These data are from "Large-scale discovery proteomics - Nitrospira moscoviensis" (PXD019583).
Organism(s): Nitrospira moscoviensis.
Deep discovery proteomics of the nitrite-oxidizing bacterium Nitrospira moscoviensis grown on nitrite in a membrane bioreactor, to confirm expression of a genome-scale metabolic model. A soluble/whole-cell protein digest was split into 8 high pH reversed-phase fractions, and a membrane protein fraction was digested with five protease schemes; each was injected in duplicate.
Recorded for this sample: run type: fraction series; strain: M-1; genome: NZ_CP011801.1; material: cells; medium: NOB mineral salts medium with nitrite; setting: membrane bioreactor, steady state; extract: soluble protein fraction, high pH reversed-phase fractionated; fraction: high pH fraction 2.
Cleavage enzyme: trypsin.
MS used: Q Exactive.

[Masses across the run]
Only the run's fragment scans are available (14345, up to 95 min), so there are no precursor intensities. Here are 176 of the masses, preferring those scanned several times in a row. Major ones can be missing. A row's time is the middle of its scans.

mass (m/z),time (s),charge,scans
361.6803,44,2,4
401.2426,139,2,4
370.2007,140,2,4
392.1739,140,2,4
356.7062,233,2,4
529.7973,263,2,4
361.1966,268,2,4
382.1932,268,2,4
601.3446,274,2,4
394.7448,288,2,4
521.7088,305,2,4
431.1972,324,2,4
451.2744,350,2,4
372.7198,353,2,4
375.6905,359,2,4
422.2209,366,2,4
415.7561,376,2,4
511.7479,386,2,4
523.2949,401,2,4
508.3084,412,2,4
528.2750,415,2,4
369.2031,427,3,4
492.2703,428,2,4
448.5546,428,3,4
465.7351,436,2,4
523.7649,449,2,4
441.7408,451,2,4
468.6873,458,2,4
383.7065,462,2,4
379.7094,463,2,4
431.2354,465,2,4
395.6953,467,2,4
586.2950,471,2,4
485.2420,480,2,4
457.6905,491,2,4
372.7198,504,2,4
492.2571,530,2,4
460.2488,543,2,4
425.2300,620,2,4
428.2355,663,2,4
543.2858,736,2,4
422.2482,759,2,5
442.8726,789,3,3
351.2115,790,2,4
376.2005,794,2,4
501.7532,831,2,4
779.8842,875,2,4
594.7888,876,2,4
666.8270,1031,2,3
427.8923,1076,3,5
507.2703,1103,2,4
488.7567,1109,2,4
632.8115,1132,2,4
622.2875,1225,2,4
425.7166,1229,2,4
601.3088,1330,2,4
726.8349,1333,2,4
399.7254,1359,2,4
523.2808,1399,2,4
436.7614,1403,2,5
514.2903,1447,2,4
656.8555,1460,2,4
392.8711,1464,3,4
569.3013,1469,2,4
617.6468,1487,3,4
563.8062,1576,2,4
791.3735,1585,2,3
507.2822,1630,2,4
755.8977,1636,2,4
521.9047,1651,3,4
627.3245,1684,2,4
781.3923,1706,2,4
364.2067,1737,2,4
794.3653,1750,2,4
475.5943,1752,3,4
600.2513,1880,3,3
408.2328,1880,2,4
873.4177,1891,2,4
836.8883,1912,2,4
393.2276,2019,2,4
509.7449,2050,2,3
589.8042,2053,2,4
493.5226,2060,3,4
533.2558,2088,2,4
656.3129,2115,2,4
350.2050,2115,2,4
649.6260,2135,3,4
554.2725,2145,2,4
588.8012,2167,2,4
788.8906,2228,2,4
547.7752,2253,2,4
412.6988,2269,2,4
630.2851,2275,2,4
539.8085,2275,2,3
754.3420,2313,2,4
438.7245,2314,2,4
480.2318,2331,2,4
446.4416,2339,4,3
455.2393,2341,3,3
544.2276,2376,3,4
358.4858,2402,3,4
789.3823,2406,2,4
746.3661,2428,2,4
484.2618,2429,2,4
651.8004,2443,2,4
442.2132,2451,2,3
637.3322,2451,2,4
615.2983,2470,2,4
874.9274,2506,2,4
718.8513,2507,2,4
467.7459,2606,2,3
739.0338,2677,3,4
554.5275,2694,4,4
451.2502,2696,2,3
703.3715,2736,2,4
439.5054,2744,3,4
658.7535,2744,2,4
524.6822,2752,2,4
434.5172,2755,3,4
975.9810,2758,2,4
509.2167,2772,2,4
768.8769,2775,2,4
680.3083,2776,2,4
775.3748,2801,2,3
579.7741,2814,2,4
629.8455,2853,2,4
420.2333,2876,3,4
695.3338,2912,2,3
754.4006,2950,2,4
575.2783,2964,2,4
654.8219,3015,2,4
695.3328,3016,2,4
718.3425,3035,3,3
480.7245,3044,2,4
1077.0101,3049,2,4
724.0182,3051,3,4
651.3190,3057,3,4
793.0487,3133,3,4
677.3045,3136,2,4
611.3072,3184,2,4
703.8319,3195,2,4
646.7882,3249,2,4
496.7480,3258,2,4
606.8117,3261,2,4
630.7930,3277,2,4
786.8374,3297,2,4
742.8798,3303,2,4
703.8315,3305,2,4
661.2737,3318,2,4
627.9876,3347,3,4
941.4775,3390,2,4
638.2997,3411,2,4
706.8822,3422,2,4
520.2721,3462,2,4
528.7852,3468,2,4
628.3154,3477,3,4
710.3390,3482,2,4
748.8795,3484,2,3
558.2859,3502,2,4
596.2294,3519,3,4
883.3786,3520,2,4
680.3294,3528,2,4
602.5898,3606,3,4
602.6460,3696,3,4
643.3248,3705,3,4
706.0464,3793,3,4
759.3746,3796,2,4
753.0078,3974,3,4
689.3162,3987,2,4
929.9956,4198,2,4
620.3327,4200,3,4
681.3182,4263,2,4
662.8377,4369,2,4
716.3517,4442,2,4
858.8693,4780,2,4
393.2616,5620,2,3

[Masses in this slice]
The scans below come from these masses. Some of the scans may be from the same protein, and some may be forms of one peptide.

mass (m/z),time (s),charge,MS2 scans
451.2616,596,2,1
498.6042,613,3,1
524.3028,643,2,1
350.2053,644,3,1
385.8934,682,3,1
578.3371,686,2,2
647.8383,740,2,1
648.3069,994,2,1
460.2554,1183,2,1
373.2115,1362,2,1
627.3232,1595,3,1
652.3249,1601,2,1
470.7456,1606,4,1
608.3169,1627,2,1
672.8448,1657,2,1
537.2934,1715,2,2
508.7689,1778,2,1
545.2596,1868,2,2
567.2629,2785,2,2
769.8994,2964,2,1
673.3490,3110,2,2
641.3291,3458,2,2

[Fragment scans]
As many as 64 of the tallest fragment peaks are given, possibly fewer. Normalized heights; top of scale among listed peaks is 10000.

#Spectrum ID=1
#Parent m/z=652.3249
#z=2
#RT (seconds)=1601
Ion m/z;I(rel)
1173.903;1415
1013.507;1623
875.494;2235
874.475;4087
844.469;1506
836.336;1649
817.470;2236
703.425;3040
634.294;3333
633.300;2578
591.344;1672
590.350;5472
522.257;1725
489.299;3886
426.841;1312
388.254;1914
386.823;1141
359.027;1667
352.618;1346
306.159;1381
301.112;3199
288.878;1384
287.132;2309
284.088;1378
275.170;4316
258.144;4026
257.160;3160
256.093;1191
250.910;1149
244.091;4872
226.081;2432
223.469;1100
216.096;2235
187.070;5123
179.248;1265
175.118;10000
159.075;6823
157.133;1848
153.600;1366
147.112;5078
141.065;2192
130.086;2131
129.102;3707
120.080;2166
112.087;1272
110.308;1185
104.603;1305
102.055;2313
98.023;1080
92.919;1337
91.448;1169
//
Likeliest peptide: GENEGNITTLQK
Estimated probability: 99%
From: CRISPR-associated protein Cas7/Cst2/DevR (devR, A0A0K2GBH8)
Peak labels: y1 = 147.112; y2 = 275.170; y3 = 388.254; y4 = 489.299; y5 = 590.350; y6 = 703.425; y7 = 817.470; b2 = 187.070; b3 = 301.112; y1-H2O = 129.102; y1-NH3 = 130.086; y2-H2O = 257.160; y2-NH3 = 258.144; b3-NH3 = 284.088; a2 = 159.075; immonium E = 102.055

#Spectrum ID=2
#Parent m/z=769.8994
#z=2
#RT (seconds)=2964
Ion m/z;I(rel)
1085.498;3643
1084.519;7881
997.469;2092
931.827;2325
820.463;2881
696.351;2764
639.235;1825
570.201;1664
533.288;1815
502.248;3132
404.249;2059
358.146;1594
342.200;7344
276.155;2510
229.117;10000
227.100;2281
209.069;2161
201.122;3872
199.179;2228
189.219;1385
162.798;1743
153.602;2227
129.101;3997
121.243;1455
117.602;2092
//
Likeliest peptide: IDIISATEYEKEK
Estimated probability: 99%
From: Transcription termination/antitermination protein NusA (nusA, A0A0K2GIS2)
Peak labels: y2 = 276.155; y3 = 404.249; y4 = 533.288; y5 = 696.351; y8 = 997.469; y9 = 1084.519; b2 = 229.117; b3 = 342.200; y1-H2O = 129.101; a2 = 201.122

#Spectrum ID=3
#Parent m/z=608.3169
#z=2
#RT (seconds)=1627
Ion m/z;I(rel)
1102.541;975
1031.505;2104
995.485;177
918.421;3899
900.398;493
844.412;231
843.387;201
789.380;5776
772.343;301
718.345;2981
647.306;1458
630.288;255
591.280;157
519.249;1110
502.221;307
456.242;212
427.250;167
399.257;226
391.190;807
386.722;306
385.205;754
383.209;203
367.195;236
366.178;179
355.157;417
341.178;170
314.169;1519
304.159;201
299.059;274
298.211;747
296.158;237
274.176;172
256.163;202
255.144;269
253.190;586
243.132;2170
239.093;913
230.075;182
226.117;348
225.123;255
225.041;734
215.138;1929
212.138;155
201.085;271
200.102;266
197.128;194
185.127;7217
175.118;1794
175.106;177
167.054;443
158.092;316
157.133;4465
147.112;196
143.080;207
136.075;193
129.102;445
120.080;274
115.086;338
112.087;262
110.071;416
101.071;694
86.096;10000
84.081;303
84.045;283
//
Likeliest peptide: IALEAAQQSER
Estimated probability: 99%
From: Ribosomal RNA small subunit methyltransferase E (NITMOv2_2478, A0A0K2GD58)
Peak labels: y1 = 175.118; y2 = 304.159; y3 = 391.190; y4 = 519.249; y5 = 647.306; y6 = 718.345; y7 = 789.380; y8 = 918.421; y9 = 1031.505; y10 = 1102.541; b2 = 185.127; b3 = 298.211; b4 = 427.250; y1-NH3 = 158.092; y4-NH3 = 502.221; a2 = 157.133; a4 = 399.257; int. AA-CO = 115.086; int. AA = 143.080; int. AQ = 200.102; int. EA = 201.085; int. LE-CO = 215.138; int. LE-H2O = 225.123; int. LE = 243.132; int. ALE-H2O = 296.158; int. ALE = 314.169; int. ALEA = 385.205; immonium E-H2O = 84.045; immonium L/I = 86.096; immonium Q = 101.071; immonium R-NH3 = 112.087

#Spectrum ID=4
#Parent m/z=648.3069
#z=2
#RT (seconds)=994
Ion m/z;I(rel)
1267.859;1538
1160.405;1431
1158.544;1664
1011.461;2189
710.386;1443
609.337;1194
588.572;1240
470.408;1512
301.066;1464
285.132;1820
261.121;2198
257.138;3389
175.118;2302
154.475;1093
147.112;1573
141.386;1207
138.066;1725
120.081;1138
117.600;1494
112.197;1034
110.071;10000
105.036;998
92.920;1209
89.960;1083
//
Likeliest peptide: HFGDETPHTVR
Estimated probability: 99%
From: DUF4136 domain-containing protein (NITMOv2_0893, A0A0K2G8P2)
Peak labels: y1 = 175.118; y5 = 609.337; y6 = 710.386; y10 = 1158.544; b2 = 285.132; a2 = 257.138; immonium H = 110.071; immonium F = 120.081

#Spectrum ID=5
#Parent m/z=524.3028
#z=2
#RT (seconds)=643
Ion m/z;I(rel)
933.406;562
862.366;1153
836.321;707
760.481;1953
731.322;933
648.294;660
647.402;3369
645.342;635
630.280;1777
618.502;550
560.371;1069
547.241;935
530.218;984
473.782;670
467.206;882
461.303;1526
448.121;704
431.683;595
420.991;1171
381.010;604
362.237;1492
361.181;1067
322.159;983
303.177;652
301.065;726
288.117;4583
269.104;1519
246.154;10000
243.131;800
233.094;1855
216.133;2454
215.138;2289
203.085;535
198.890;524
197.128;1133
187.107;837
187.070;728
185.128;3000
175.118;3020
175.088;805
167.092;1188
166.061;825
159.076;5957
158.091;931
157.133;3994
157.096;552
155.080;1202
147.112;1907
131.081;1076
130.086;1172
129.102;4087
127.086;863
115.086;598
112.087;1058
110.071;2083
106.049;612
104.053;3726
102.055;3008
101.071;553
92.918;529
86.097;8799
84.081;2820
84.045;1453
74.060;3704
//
Likeliest peptide: TGEISVVSKK
Estimated probability: 99%
From: Transcription termination/antitermination protein NusA (nusA, A0A0K2GIS2)
Peak labels: y1 = 147.112; y3 = 362.237; y4 = 461.303; y5 = 560.371; y6 = 647.402; y7 = 760.481; y9 2+ = 473.782; b2 = 159.076; b3 = 288.117; y1-H2O = 129.102; y1-NH3 = 130.086; a1 = 74.060; a2 = 131.081; immonium E-H2O = 84.045; immonium K-NH3 = 84.081; immonium L/I = 86.097; immonium E = 102.055

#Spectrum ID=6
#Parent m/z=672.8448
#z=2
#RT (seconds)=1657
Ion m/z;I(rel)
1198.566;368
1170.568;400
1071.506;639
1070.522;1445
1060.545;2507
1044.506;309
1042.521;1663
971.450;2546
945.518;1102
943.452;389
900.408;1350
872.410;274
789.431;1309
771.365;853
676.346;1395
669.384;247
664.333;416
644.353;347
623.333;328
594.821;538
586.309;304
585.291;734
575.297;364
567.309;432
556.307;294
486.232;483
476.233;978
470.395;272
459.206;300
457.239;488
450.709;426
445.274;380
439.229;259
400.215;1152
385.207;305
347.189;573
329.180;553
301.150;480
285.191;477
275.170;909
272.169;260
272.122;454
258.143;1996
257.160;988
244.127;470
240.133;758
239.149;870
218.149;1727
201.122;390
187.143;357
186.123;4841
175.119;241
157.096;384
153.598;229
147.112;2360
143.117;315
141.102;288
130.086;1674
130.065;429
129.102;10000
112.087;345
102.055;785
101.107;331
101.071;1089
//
Likeliest peptide: VREAEWEAVQK
Estimated probability: 99%
From: Transcription termination/antitermination protein NusA (nusA, A0A0K2GIS2)
Peak labels: y1 = 147.112; y2 = 275.170; y4 = 445.274; b5 = 585.291; b6 = 771.365; b7 = 900.408; b7 2+ = 450.709; b8 = 971.450; b8 2+ = 486.232; b9 = 1070.522; b10 = 1198.566; y1-H2O = 129.102; y1-NH3 = 130.086; y2-H2O = 257.160; y2-NH3 = 258.143; y5-H2O = 556.307; y7-NH3 = 872.410; y8-NH3 = 943.452; y9-H2O = 1071.506; b2-NH3 = 239.149; b4-NH3 = 439.229; a9 = 1042.521; parent-NH3 2+ = 664.333; immonium Q = 101.071; immonium K = 101.107; immonium E = 102.055; immonium R-NH3 = 112.087

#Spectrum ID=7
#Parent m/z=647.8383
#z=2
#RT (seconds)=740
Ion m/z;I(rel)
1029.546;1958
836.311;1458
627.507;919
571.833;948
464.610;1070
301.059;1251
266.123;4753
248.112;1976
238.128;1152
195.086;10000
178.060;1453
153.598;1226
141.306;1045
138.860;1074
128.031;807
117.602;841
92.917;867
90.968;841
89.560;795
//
Likeliest peptide: GHAPGAVTVTQEK
Estimated probability: 60%
From: NFACT RNA-binding domain-containing protein (NITMOv2_3667, A0A0K2GGU2), if the peptide is right
Peak labels: y10 = 1029.546; b2 = 195.086; b3 = 266.123; b3-H2O = 248.112; a3 = 238.128

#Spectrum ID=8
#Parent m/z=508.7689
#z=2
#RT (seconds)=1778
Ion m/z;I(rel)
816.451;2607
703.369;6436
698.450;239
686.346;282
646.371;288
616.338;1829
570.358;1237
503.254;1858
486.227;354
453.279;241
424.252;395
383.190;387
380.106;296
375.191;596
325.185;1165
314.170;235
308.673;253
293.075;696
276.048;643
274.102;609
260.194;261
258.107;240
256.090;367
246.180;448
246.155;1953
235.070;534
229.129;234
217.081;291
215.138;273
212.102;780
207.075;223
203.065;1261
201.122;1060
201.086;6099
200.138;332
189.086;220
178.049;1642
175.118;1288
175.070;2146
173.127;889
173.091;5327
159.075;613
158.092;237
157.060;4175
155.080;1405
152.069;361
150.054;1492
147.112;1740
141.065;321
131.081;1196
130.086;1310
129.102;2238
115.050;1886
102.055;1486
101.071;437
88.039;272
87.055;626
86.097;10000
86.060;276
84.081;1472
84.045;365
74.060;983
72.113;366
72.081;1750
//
Likeliest peptide: AEISLQEAR
Estimated probability: 99%
From: Transcription termination/antitermination protein NusA (nusA, A0A0K2GIS2)
Peak labels: y1 = 175.118; y2 = 246.155; y4 = 503.254; y5 = 616.338; y5 2+ = 308.673; y6 = 703.369; y7 = 816.451; b2 = 201.086; b3 = 314.170; y1-NH3 = 158.092; y2-NH3 = 229.129; y4-NH3 = 486.227; y6-NH3 = 686.346; b4-H2O = 383.190; a2 = 173.091; int. IS-CO = 173.127; int. IS = 201.122; int. QE = 258.107; immonium E-H2O = 84.045; immonium L/I = 86.097; immonium Q = 101.071; immonium E = 102.055

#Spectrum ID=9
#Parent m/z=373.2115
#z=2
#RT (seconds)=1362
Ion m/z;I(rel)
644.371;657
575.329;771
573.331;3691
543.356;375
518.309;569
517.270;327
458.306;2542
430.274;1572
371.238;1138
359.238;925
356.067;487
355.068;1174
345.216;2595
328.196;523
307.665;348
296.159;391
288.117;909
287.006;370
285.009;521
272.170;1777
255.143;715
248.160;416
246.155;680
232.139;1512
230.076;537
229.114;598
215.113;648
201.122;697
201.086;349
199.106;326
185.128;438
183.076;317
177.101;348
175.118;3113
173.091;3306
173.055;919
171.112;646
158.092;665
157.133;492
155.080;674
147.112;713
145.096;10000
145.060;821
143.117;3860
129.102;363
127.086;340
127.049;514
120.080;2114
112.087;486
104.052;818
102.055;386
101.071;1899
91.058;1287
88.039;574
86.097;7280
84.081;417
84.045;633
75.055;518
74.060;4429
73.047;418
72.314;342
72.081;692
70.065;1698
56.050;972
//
Likeliest peptide: TADLLGR
Estimated probability: 99%
From: Indole-3-glycerol phosphate synthase (trpC, A0A0K2GCM6)
Peak labels: y1 = 175.118; y2 = 232.139; y4 = 458.306; y5 = 573.331; y6 = 644.371; b2 = 173.091; b3 = 288.117; y1-NH3 = 158.092; y2-NH3 = 215.113; y3-NH3 = 328.196; b2-H2O = 155.080; a1 = 74.060; a2 = 145.096; int. LG-CO = 143.117; int. LG = 171.112; immonium L/I = 86.097; immonium D = 88.039; immonium R-NH3 = 112.087
Looks chimeric with: DGGFVPR/2 at m/z 374.19, with b2 = 173.055; b3 = 230.076; y2 = 272.170; y3 = 371.238; y4 = 518.309; y5 = 575.329

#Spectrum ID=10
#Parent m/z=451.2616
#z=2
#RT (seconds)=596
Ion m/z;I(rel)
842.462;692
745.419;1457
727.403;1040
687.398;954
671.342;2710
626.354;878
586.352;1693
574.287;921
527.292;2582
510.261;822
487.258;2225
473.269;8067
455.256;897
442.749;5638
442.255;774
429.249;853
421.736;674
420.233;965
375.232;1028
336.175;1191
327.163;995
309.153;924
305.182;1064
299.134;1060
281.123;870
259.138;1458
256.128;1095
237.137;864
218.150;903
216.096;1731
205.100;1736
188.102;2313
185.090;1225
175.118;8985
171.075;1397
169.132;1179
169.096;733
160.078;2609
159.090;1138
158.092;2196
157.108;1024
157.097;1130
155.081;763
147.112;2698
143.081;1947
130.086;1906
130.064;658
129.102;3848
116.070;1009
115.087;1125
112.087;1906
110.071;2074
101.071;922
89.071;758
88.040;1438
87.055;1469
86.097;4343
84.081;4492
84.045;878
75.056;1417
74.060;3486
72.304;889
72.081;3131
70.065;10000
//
Likeliest peptide: RGALEVTR
Estimated probability: 98%
From: CRISPR-associated protein Cas7/Cst2/DevR (devR, A0A0K2GBH8)
Peak labels: y1 = 175.118; y3 = 375.232; y7 = 745.419; b5 = 527.292; b6 = 626.354; b7 = 727.403; y1-H2O = 157.108; y1-NH3 = 158.092; y2-NH3 = 259.138; y4-NH3 = 487.258; b5-NH3 = 510.261; parent-H2O 2+ = 442.255; parent-NH3 2+ = 442.749; immonium V = 72.081; immonium T = 74.060; immonium E-H2O = 84.045; immonium L/I = 86.097; immonium R-NH3 = 112.087
Looks chimeric with: NTTIPASAK/2 at m/z 451.75, with y1 = 147.112; b2 = 216.096; y2 = 218.150; y3 = 305.182; y5 = 473.269; y6 = 586.352; y7 = 687.398

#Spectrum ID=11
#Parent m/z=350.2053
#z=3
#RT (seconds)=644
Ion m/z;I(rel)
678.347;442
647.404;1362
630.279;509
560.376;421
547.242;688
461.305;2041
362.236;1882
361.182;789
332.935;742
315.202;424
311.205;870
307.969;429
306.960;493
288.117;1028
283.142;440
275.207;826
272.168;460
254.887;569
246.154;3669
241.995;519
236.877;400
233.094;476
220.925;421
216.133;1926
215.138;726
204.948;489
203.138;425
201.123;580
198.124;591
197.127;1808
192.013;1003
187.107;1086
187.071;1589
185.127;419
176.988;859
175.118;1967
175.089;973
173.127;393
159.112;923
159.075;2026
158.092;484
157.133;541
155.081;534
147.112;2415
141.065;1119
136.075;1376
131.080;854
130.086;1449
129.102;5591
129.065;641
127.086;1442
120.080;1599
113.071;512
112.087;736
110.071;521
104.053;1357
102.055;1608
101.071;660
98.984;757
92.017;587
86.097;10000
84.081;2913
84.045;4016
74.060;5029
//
Likeliest peptide: TGEISVVSKK with an M+1 precursor
Estimated probability: 99%
From: Transcription termination/antitermination protein NusA (nusA, A0A0K2GIS2)
Peak labels: y1 = 147.112; y1 2+ = 74.060; y2 = 275.207; y3 = 362.236; y4 = 461.305; y5 = 560.376; y6 = 647.404; b2 = 159.075; b3 = 288.117; y1-H2O = 129.102; y1-NH3 = 130.086; y6-H2O 2+ = 315.202; b2-H2O = 141.065; a2 = 131.080; immonium E-H2O = 84.045; immonium K-NH3 = 84.081; immonium L/I = 86.097; immonium E = 102.055

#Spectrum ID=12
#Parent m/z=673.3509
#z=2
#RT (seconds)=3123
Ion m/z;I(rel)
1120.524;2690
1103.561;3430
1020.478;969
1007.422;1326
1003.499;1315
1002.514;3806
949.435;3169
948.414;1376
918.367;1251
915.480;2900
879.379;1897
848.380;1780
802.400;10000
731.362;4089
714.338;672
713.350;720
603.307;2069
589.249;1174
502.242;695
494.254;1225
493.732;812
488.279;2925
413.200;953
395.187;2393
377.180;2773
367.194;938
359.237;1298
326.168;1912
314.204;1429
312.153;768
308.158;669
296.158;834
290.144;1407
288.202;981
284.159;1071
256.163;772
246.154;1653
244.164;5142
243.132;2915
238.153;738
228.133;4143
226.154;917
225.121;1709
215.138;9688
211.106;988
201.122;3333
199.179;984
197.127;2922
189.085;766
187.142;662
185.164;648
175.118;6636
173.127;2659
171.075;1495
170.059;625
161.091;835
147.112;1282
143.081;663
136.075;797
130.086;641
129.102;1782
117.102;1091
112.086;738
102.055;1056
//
Likeliest peptide: ELTSLAQDEIAR
Estimated probability: 99%
From: Hemin import ATP-binding protein HmuV (hmuV, A0A0K2GBK2)
Peak labels: y1 = 175.118; y2 = 246.154; y3 = 359.237; y4 = 488.279; y5 = 603.307; y6 = 731.362; y7 = 802.400; y8 = 915.480; y9 = 1002.514; y10 = 1103.561; b2 = 243.132; y6-H2O = 713.350; y6-NH3 = 714.338; b2-H2O = 225.121; b3-H2O = 326.168; b4-H2O = 413.200; a1 = 102.055; a2 = 215.138; int. TS-CO = 161.091; int. TS-H2O = 171.075; int. SL-CO = 173.127; int. TS = 189.085; int. SL = 201.122; immonium R-NH3 = 112.086

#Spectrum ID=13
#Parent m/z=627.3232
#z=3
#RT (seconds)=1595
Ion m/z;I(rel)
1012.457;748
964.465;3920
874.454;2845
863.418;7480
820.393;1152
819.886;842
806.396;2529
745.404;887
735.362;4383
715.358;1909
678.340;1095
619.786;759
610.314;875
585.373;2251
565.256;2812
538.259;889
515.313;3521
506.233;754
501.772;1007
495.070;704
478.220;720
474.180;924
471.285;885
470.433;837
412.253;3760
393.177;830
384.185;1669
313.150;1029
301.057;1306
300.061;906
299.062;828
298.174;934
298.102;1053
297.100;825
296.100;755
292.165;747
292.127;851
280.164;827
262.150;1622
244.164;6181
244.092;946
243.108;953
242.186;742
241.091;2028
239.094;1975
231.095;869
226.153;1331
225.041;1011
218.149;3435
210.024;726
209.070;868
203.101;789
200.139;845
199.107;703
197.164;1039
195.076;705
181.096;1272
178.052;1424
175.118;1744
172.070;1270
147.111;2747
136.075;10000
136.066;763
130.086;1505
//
Likeliest peptide: KLTEQDYKETEPTVAK
Estimated probability: 99%
From: DUF4136 domain-containing protein (NITMOv2_0893, A0A0K2G8P2)
Peak labels: y1 = 147.111; y2 = 218.149; y5 = 515.313; y7 = 745.404; y8 = 874.454; y9 2+ = 501.772; y14 2+ = 819.886; b2 = 242.186; b6 = 715.358; y1-NH3 = 130.086; y2-H2O = 200.139; int. PTV-H2O = 280.164; int. PTV = 298.174; int. TEQD = 474.180; immonium Y = 136.075; y14 2+ M+1 = 820.393
Looks chimeric with: AGYTGAGLSSESR/2 at m/z 628.30, with y1 = 175.118; y2 = 262.150; b3 = 292.127; b4 = 393.177; y4 = 478.220; y5 = 565.256; y6 = 678.340; y7 = 735.362; y8 = 806.396; y9 = 863.418; y10 = 964.465

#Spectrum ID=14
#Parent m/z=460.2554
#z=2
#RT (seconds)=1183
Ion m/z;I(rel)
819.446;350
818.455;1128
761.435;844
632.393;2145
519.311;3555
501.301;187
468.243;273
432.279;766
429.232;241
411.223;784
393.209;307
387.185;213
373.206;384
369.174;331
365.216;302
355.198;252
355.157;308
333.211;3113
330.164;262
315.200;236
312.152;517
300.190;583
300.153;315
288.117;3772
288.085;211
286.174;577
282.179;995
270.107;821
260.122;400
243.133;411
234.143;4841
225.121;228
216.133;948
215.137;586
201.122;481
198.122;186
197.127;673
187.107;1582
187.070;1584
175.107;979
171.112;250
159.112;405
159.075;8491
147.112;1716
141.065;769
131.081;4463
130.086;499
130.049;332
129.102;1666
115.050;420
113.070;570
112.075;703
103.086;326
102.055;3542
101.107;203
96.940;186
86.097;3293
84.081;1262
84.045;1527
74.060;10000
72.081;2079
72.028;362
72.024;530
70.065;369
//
Compared with scan 5, the neutral mass is about 128.09 Da lighter. The peaks in common include scan 5's b2, b3 and y1. Moved by the same mass: that scan's y3 to 234.143 (y2 here), y4 to 333.211 (y3 here), y5 to 432.279 (y4 here), y6 to 519.311 (y5 here), y7 to 632.393 (y6 here).
Likeliest peptide: TGEISVVSK
Estimated probability: 99%
From: Transcription termination/antitermination protein NusA (nusA, A0A0K2GIS2)
Peak labels: y1 = 147.112; y2 = 234.143; y3 = 333.211; y4 = 432.279; y5 = 519.311; y6 = 632.393; y7 = 761.435; y8 = 818.455; b2 = 159.075; b3 = 288.117; y1-H2O = 129.102; y1-NH3 = 130.086; y2-H2O = 216.133; y3-H2O = 315.200; y5-H2O = 501.301; b2-H2O = 141.065; b3-H2O = 270.107; a1 = 74.060; a2 = 131.081; a3 = 260.122; int. SV-CO = 159.112; int. GE = 187.070; int. SV = 187.107; int. IS = 201.122; int. EI-CO = 215.137; int. EI-H2O = 225.121; int. EI = 243.133; int. ISV-H2O = 282.179; int. SVV = 286.174; int. GEI = 300.153; int. ISV = 300.190; int. EIS-H2O = 312.152; int. EIS = 330.164; int. SVVS = 373.206; int. GEIS = 387.185; int. EISV = 429.232; immonium V = 72.081; immonium E-H2O = 84.045; immonium K-NH3 = 84.081; immonium L/I = 86.097; immonium K = 101.107; immonium E = 102.055

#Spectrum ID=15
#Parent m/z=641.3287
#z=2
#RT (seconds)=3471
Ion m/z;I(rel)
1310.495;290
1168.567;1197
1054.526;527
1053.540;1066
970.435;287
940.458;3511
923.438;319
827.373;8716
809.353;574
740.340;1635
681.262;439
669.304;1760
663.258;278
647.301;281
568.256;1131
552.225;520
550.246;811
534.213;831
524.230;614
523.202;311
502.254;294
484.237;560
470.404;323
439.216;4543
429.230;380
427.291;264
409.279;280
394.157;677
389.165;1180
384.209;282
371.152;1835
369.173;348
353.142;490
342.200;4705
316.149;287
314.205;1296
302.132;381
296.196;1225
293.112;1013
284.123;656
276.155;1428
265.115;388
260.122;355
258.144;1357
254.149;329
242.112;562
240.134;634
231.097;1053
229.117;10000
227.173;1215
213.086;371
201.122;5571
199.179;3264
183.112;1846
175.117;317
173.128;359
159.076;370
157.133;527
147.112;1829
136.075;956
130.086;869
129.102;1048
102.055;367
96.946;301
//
Against scan 2, the neutral mass is about 257.14 Da lighter. The peaks in common include that scan's b2, b3 and y2. Moved by the same mass: that scan's y3 to 147.112 (y1 here), y5 to 439.216 (y3 here), y8 to 740.340 (y6 here), y9 to 827.373 (y7 here).
Likeliest peptide: IDIISATEYEK
Estimated probability: 99%
From: Transcription termination/antitermination protein NusA (nusA, A0A0K2GIS2)
Peak labels: y1 = 147.112; y2 = 276.155; y3 = 439.216; y4 = 568.256; y5 = 669.304; y6 = 740.340; y7 = 827.373; y8 = 940.458; y9 = 1053.540; y10 = 1168.567; b2 = 229.117; b3 = 342.200; y1-H2O = 129.102; y1-NH3 = 130.086; y2-H2O = 258.144; y4-H2O = 550.246; y8-NH3 = 923.438; a2 = 201.122; a3 = 314.205; int. SA = 159.076; int. II-CO = 199.179; int. TE-H2O = 213.086; int. II = 227.173; int. TE = 231.097; int. SAT-H2O = 242.112; int. SAT = 260.122; int. EY-CO = 265.115; int. ATE-H2O = 284.123; int. EY = 293.112; int. ATE = 302.132; int. SATE = 389.165; int. TEY = 394.157; int. DIIS = 429.230; int. TEYE = 523.202; immonium E = 102.055; immonium Y = 136.075

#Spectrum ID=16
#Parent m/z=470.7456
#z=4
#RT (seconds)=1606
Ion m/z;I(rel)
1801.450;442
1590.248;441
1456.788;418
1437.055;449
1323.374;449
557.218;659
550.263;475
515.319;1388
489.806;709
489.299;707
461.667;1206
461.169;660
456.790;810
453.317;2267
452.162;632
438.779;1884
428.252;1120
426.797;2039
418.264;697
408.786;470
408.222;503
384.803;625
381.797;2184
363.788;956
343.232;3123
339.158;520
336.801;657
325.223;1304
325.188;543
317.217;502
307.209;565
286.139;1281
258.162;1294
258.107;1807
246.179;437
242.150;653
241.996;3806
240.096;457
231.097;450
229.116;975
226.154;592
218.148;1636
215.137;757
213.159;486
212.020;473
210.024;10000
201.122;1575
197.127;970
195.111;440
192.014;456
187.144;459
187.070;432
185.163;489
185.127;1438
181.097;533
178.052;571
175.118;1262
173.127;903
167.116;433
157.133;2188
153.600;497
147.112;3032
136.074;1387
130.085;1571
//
The same neutral mass as scan 13, in a different charge state and at about the same time. Recurring here: that scan's y1, y2 and y5.
Likeliest peptide: KLTEQDYKETEPTVAK
Estimated probability: 90%
From: DUF4136 domain-containing protein (NITMOv2_0893, A0A0K2G8P2)
Peak labels: y1 = 147.112; y2 = 218.148; y3 = 317.217; y4 = 418.264; y5 = 515.319; y5 2+ = 258.162; b3 = 343.232; y1-NH3 = 130.085; y2-NH3 = 201.122; b3-H2O = 325.223; immonium Y = 136.074

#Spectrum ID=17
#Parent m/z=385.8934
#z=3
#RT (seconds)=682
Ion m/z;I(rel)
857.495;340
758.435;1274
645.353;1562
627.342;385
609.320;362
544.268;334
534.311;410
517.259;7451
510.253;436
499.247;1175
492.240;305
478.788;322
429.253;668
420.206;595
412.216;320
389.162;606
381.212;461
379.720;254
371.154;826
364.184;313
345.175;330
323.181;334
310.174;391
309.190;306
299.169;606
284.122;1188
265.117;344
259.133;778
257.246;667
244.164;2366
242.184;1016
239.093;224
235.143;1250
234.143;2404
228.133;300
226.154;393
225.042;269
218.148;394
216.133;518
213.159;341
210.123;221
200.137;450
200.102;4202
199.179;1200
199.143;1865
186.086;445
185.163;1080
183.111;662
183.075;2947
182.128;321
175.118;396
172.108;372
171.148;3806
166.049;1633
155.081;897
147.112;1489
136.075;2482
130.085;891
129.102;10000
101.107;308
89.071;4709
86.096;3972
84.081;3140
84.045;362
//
Likeliest peptide: AQVVLKPGESK
Estimated probability: 99%
From: EfeO-type cupredoxin-like domain-containing protein (NITMOv2_4492, A0A0K2GIV1)
Peak labels: y1 = 147.112; y2 = 234.143; y4 = 420.206; y5 = 517.259; y5 2+ = 259.133; y6 = 645.353; y6 2+ = 323.181; y7 = 758.435; y7 2+ = 379.720; y8 2+ = 429.253; y9 2+ = 478.788; b2 = 200.102; b3 = 299.169; y1-H2O = 129.102; y1-NH3 = 130.085; y2-H2O = 216.133; y3-H2O = 345.175; y5-H2O = 499.247; y6-H2O = 627.342; b2-NH3 = 183.075; b4-NH3 = 381.212; a2 = 172.108; int. PG = 155.081; int. VV-CO = 171.148; int. VL-CO = 185.163; int. VV = 199.143; int. QV-CO = 200.137; int. VL = 213.159; int. KP = 226.154; int. QV = 228.133; int. LK = 242.184; int. PGE = 284.122; int. PGES = 371.154; int. KPGE = 412.216; immonium E-H2O = 84.045; immonium K-NH3 = 84.081; immonium L/I = 86.096; immonium K = 101.107

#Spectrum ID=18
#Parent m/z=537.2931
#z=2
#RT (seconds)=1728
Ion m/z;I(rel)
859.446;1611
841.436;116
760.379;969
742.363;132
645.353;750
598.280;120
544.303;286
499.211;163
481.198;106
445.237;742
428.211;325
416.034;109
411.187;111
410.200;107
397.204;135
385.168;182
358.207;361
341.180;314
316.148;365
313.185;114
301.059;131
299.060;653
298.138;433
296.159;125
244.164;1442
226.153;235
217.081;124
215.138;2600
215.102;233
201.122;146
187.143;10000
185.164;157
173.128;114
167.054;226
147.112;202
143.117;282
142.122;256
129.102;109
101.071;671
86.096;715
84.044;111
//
Likeliest peptide: TIVDTVSNPK
Estimated probability: 99%
From: Transcription termination/antitermination protein NusA (nusA, A0A0K2GIS2)
Peak labels: y1 = 147.112; y2 = 244.164; y3 = 358.207; y4 = 445.237; y5 = 544.303; y6 = 645.353; y7 = 760.379; y8 = 859.446; b2 = 215.138; y1-H2O = 129.102; y2-H2O = 226.153; y3-NH3 = 341.180; y4-NH3 = 428.211; y7-H2O = 742.363; y8-H2O = 841.436; a2 = 187.143; int. TV-CO = 173.128; int. TV = 201.122; int. VD = 215.102; int. DT = 217.081; int. VDT-H2O = 298.138; int. VDT = 316.148; immonium L/I = 86.096

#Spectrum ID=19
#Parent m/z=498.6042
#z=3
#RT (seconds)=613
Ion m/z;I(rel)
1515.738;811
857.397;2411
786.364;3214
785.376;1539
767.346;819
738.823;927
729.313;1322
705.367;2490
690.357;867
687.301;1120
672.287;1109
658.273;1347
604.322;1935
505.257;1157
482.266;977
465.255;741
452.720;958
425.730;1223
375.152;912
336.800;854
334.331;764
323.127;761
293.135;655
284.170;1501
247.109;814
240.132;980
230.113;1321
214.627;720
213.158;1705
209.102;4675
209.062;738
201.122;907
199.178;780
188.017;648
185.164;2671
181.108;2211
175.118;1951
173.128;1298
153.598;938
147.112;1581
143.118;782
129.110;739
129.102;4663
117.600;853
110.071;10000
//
Likeliest peptide: AKGHAPGAVTVTQEK
Estimated probability: 90%
From: NFACT RNA-binding domain-containing protein (NITMOv2_3667, A0A0K2GGU2)
Peak labels: y1 = 147.112; y4 = 505.257; y5 = 604.322; y6 = 705.367; b5 = 465.255; b8 = 690.357; y1-H2O = 129.102; b3-NH3 = 240.132; immonium H = 110.071

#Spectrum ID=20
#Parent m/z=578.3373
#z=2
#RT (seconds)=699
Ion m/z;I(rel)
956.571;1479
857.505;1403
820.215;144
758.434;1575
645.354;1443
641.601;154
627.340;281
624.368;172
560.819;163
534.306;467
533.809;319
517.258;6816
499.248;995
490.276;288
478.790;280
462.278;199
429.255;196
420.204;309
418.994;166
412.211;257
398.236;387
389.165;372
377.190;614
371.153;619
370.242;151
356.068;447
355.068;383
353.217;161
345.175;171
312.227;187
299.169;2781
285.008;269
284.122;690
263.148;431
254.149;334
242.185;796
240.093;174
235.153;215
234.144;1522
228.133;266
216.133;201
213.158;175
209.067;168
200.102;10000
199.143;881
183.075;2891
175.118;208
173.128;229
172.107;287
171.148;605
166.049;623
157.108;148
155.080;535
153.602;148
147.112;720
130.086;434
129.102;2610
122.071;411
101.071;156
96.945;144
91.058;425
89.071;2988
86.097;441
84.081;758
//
Same neutral mass as scan 17, at another charge and at about the same time. The peaks in common include that scan's y1, y2, y4, y5, y6, y7, y8 2+ and y9 2+.
Likeliest peptide: AQVVLKPGESK
Estimated probability: 99%
From: EfeO-type cupredoxin-like domain-containing protein (NITMOv2_4492, A0A0K2GIV1)
Peak labels: y1 = 147.112; y2 = 234.144; y4 = 420.204; y5 = 517.258; y6 = 645.354; y7 = 758.434; y8 = 857.505; y8 2+ = 429.255; y9 = 956.571; y9 2+ = 478.790; b2 = 200.102; b3 = 299.169; b4 = 398.236; y1-H2O = 129.102; y1-NH3 = 130.086; y2-H2O = 216.133; y3-H2O = 345.175; y5-H2O = 499.248; y6-H2O = 627.340; y10-H2O 2+ = 533.809; y10-NH3 2+ = 534.306; b2-NH3 = 183.075; a2 = 172.107; a4 = 370.242; int. PG = 155.080; int. VV-CO = 171.148; int. VV = 199.143; int. VL = 213.158; int. QV = 228.133; int. LK = 242.185; int. PGE = 284.122; int. VVL = 312.227; int. PGES = 371.153; immonium K-NH3 = 84.081; immonium L/I = 86.097; immonium Q = 101.071

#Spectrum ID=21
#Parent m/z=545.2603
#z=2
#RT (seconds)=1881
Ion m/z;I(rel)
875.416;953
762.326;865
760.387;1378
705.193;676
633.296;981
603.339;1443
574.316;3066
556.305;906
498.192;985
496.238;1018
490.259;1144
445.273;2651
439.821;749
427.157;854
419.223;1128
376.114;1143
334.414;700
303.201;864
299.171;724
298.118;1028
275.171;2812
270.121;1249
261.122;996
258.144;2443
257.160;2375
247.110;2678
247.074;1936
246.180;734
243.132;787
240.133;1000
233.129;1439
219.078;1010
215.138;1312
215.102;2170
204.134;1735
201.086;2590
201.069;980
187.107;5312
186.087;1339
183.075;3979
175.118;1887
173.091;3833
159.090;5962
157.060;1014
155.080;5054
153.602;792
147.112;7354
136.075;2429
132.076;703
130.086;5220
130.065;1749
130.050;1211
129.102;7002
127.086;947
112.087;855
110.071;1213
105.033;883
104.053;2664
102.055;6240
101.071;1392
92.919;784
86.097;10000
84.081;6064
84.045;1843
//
Relative to scan 6, this peptide measures about 255.17 Da lighter. Recurring here: that scan's y1, y2 and y4.
Likeliest peptide: EAEWEAVQK
Estimated probability: 99%
From: Transcription termination/antitermination protein NusA (nusA, A0A0K2GIS2)
Peak labels: y1 = 147.112; y2 = 275.171; y4 = 445.273; y5 = 574.316; y6 = 760.387; b2 = 201.086; y1-H2O = 129.102; y1-NH3 = 130.086; y2-H2O = 257.160; y2-NH3 = 258.144; y5-H2O = 556.305; b2-H2O = 183.075; b4-H2O = 498.192; a1 = 102.055; a2 = 173.091; int. AVQ = 299.171; immonium E-H2O = 84.045; immonium K-NH3 = 84.081; immonium Q = 101.071; immonium W = 159.090

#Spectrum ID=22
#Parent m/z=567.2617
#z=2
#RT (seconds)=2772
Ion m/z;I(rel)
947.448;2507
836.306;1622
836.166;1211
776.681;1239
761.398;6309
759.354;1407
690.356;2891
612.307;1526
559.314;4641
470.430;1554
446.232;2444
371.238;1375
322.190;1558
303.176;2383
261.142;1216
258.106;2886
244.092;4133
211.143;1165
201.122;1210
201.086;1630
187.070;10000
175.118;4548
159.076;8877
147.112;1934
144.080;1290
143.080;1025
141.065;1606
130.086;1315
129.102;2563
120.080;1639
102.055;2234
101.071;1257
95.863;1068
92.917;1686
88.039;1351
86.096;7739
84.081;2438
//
Likeliest peptide: DAGEAMLEAAR
Estimated probability: 99%
From: Uncharacterized protein (NITMOv2_3530, A0A0K2GH43)
Peak labels: y1 = 175.118; y4 = 446.232; y5 = 559.314; y6 = 690.356; y7 = 761.398; y9 = 947.448; b2 = 187.070; b3 = 244.092; a1 = 88.039; a2 = 159.076; int. AA = 143.080; int. EA = 201.086; int. AGE = 258.106; immonium L/I = 86.096; immonium E = 102.055

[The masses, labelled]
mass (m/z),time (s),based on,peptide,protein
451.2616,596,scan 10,RGALEVTR,devR
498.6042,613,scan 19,AKGHAPGAVTVTQEK,NFACT RNA-binding domain-containing protein (A0A0K2GGU2)
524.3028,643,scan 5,TGEISVVSKK,nusA
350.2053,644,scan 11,TGEISVVSKK with an M+1 precursor,nusA
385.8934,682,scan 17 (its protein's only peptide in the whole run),AQVVLKPGESK,EfeO-type cupredoxin-like domain-containing protein (A0A0K2GIV1) (rests on one peptide)
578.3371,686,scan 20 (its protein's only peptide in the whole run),AQVVLKPGESK,EfeO-type cupredoxin-like domain-containing protein (A0A0K2GIV1) (rests on one peptide)
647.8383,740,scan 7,GHAPGAVTVTQEK (uncertain),"NFACT RNA-binding domain-containing protein (A0A0K2GGU2), if the peptide is right"
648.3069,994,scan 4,HFGDETPHTVR,DUF4136 domain-containing protein (A0A0K2G8P2)
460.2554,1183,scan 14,TGEISVVSK,nusA
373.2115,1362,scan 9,TADLLGR,trpC
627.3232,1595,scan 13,KLTEQDYKETEPTVAK,DUF4136 domain-containing protein (A0A0K2G8P2)
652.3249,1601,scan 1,GENEGNITTLQK,devR
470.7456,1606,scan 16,KLTEQDYKETEPTVAK,DUF4136 domain-containing protein (A0A0K2G8P2)
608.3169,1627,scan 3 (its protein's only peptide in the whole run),IALEAAQQSER,Ribosomal RNA small subunit methyltransferase E (A0A0K2GD58) (rests on one peptide)
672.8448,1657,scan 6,VREAEWEAVQK,nusA
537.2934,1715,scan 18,TIVDTVSNPK,nusA
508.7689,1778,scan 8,AEISLQEAR,nusA
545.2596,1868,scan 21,EAEWEAVQK,nusA
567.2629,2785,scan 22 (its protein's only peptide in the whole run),DAGEAMLEAAR,Uncharacterized protein (A0A0K2GH43) (rests on one peptide)
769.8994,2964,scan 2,IDIISATEYEKEK,nusA
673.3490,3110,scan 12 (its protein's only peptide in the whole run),ELTSLAQDEIAR,hmuV (rests on one peptide)
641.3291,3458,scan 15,IDIISATEYEK,nusA

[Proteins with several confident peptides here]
- Scans 1 and 10: 2 peptides of CRISPR-associated protein Cas7/Cst2/DevR (devR, A0A0K2GBH8). These scans cover residues 21-32 and 139-146 of its 314 residues.
- Scans 2, 5, 6, 8, 11, 14, 15, 18 and 21: 8 peptides of Transcription termination/antitermination protein NusA (nusA, A0A0K2GIS2). These scans cover residues 53-81, 118-128 and 335-347 of its 389 residues.
- Scans 4, 13 and 16: 2 peptides of DUF4136 domain-containing protein (NITMOv2_0893, A0A0K2G8P2). These scans cover residues 69-84 and 187-197 of its 212 residues.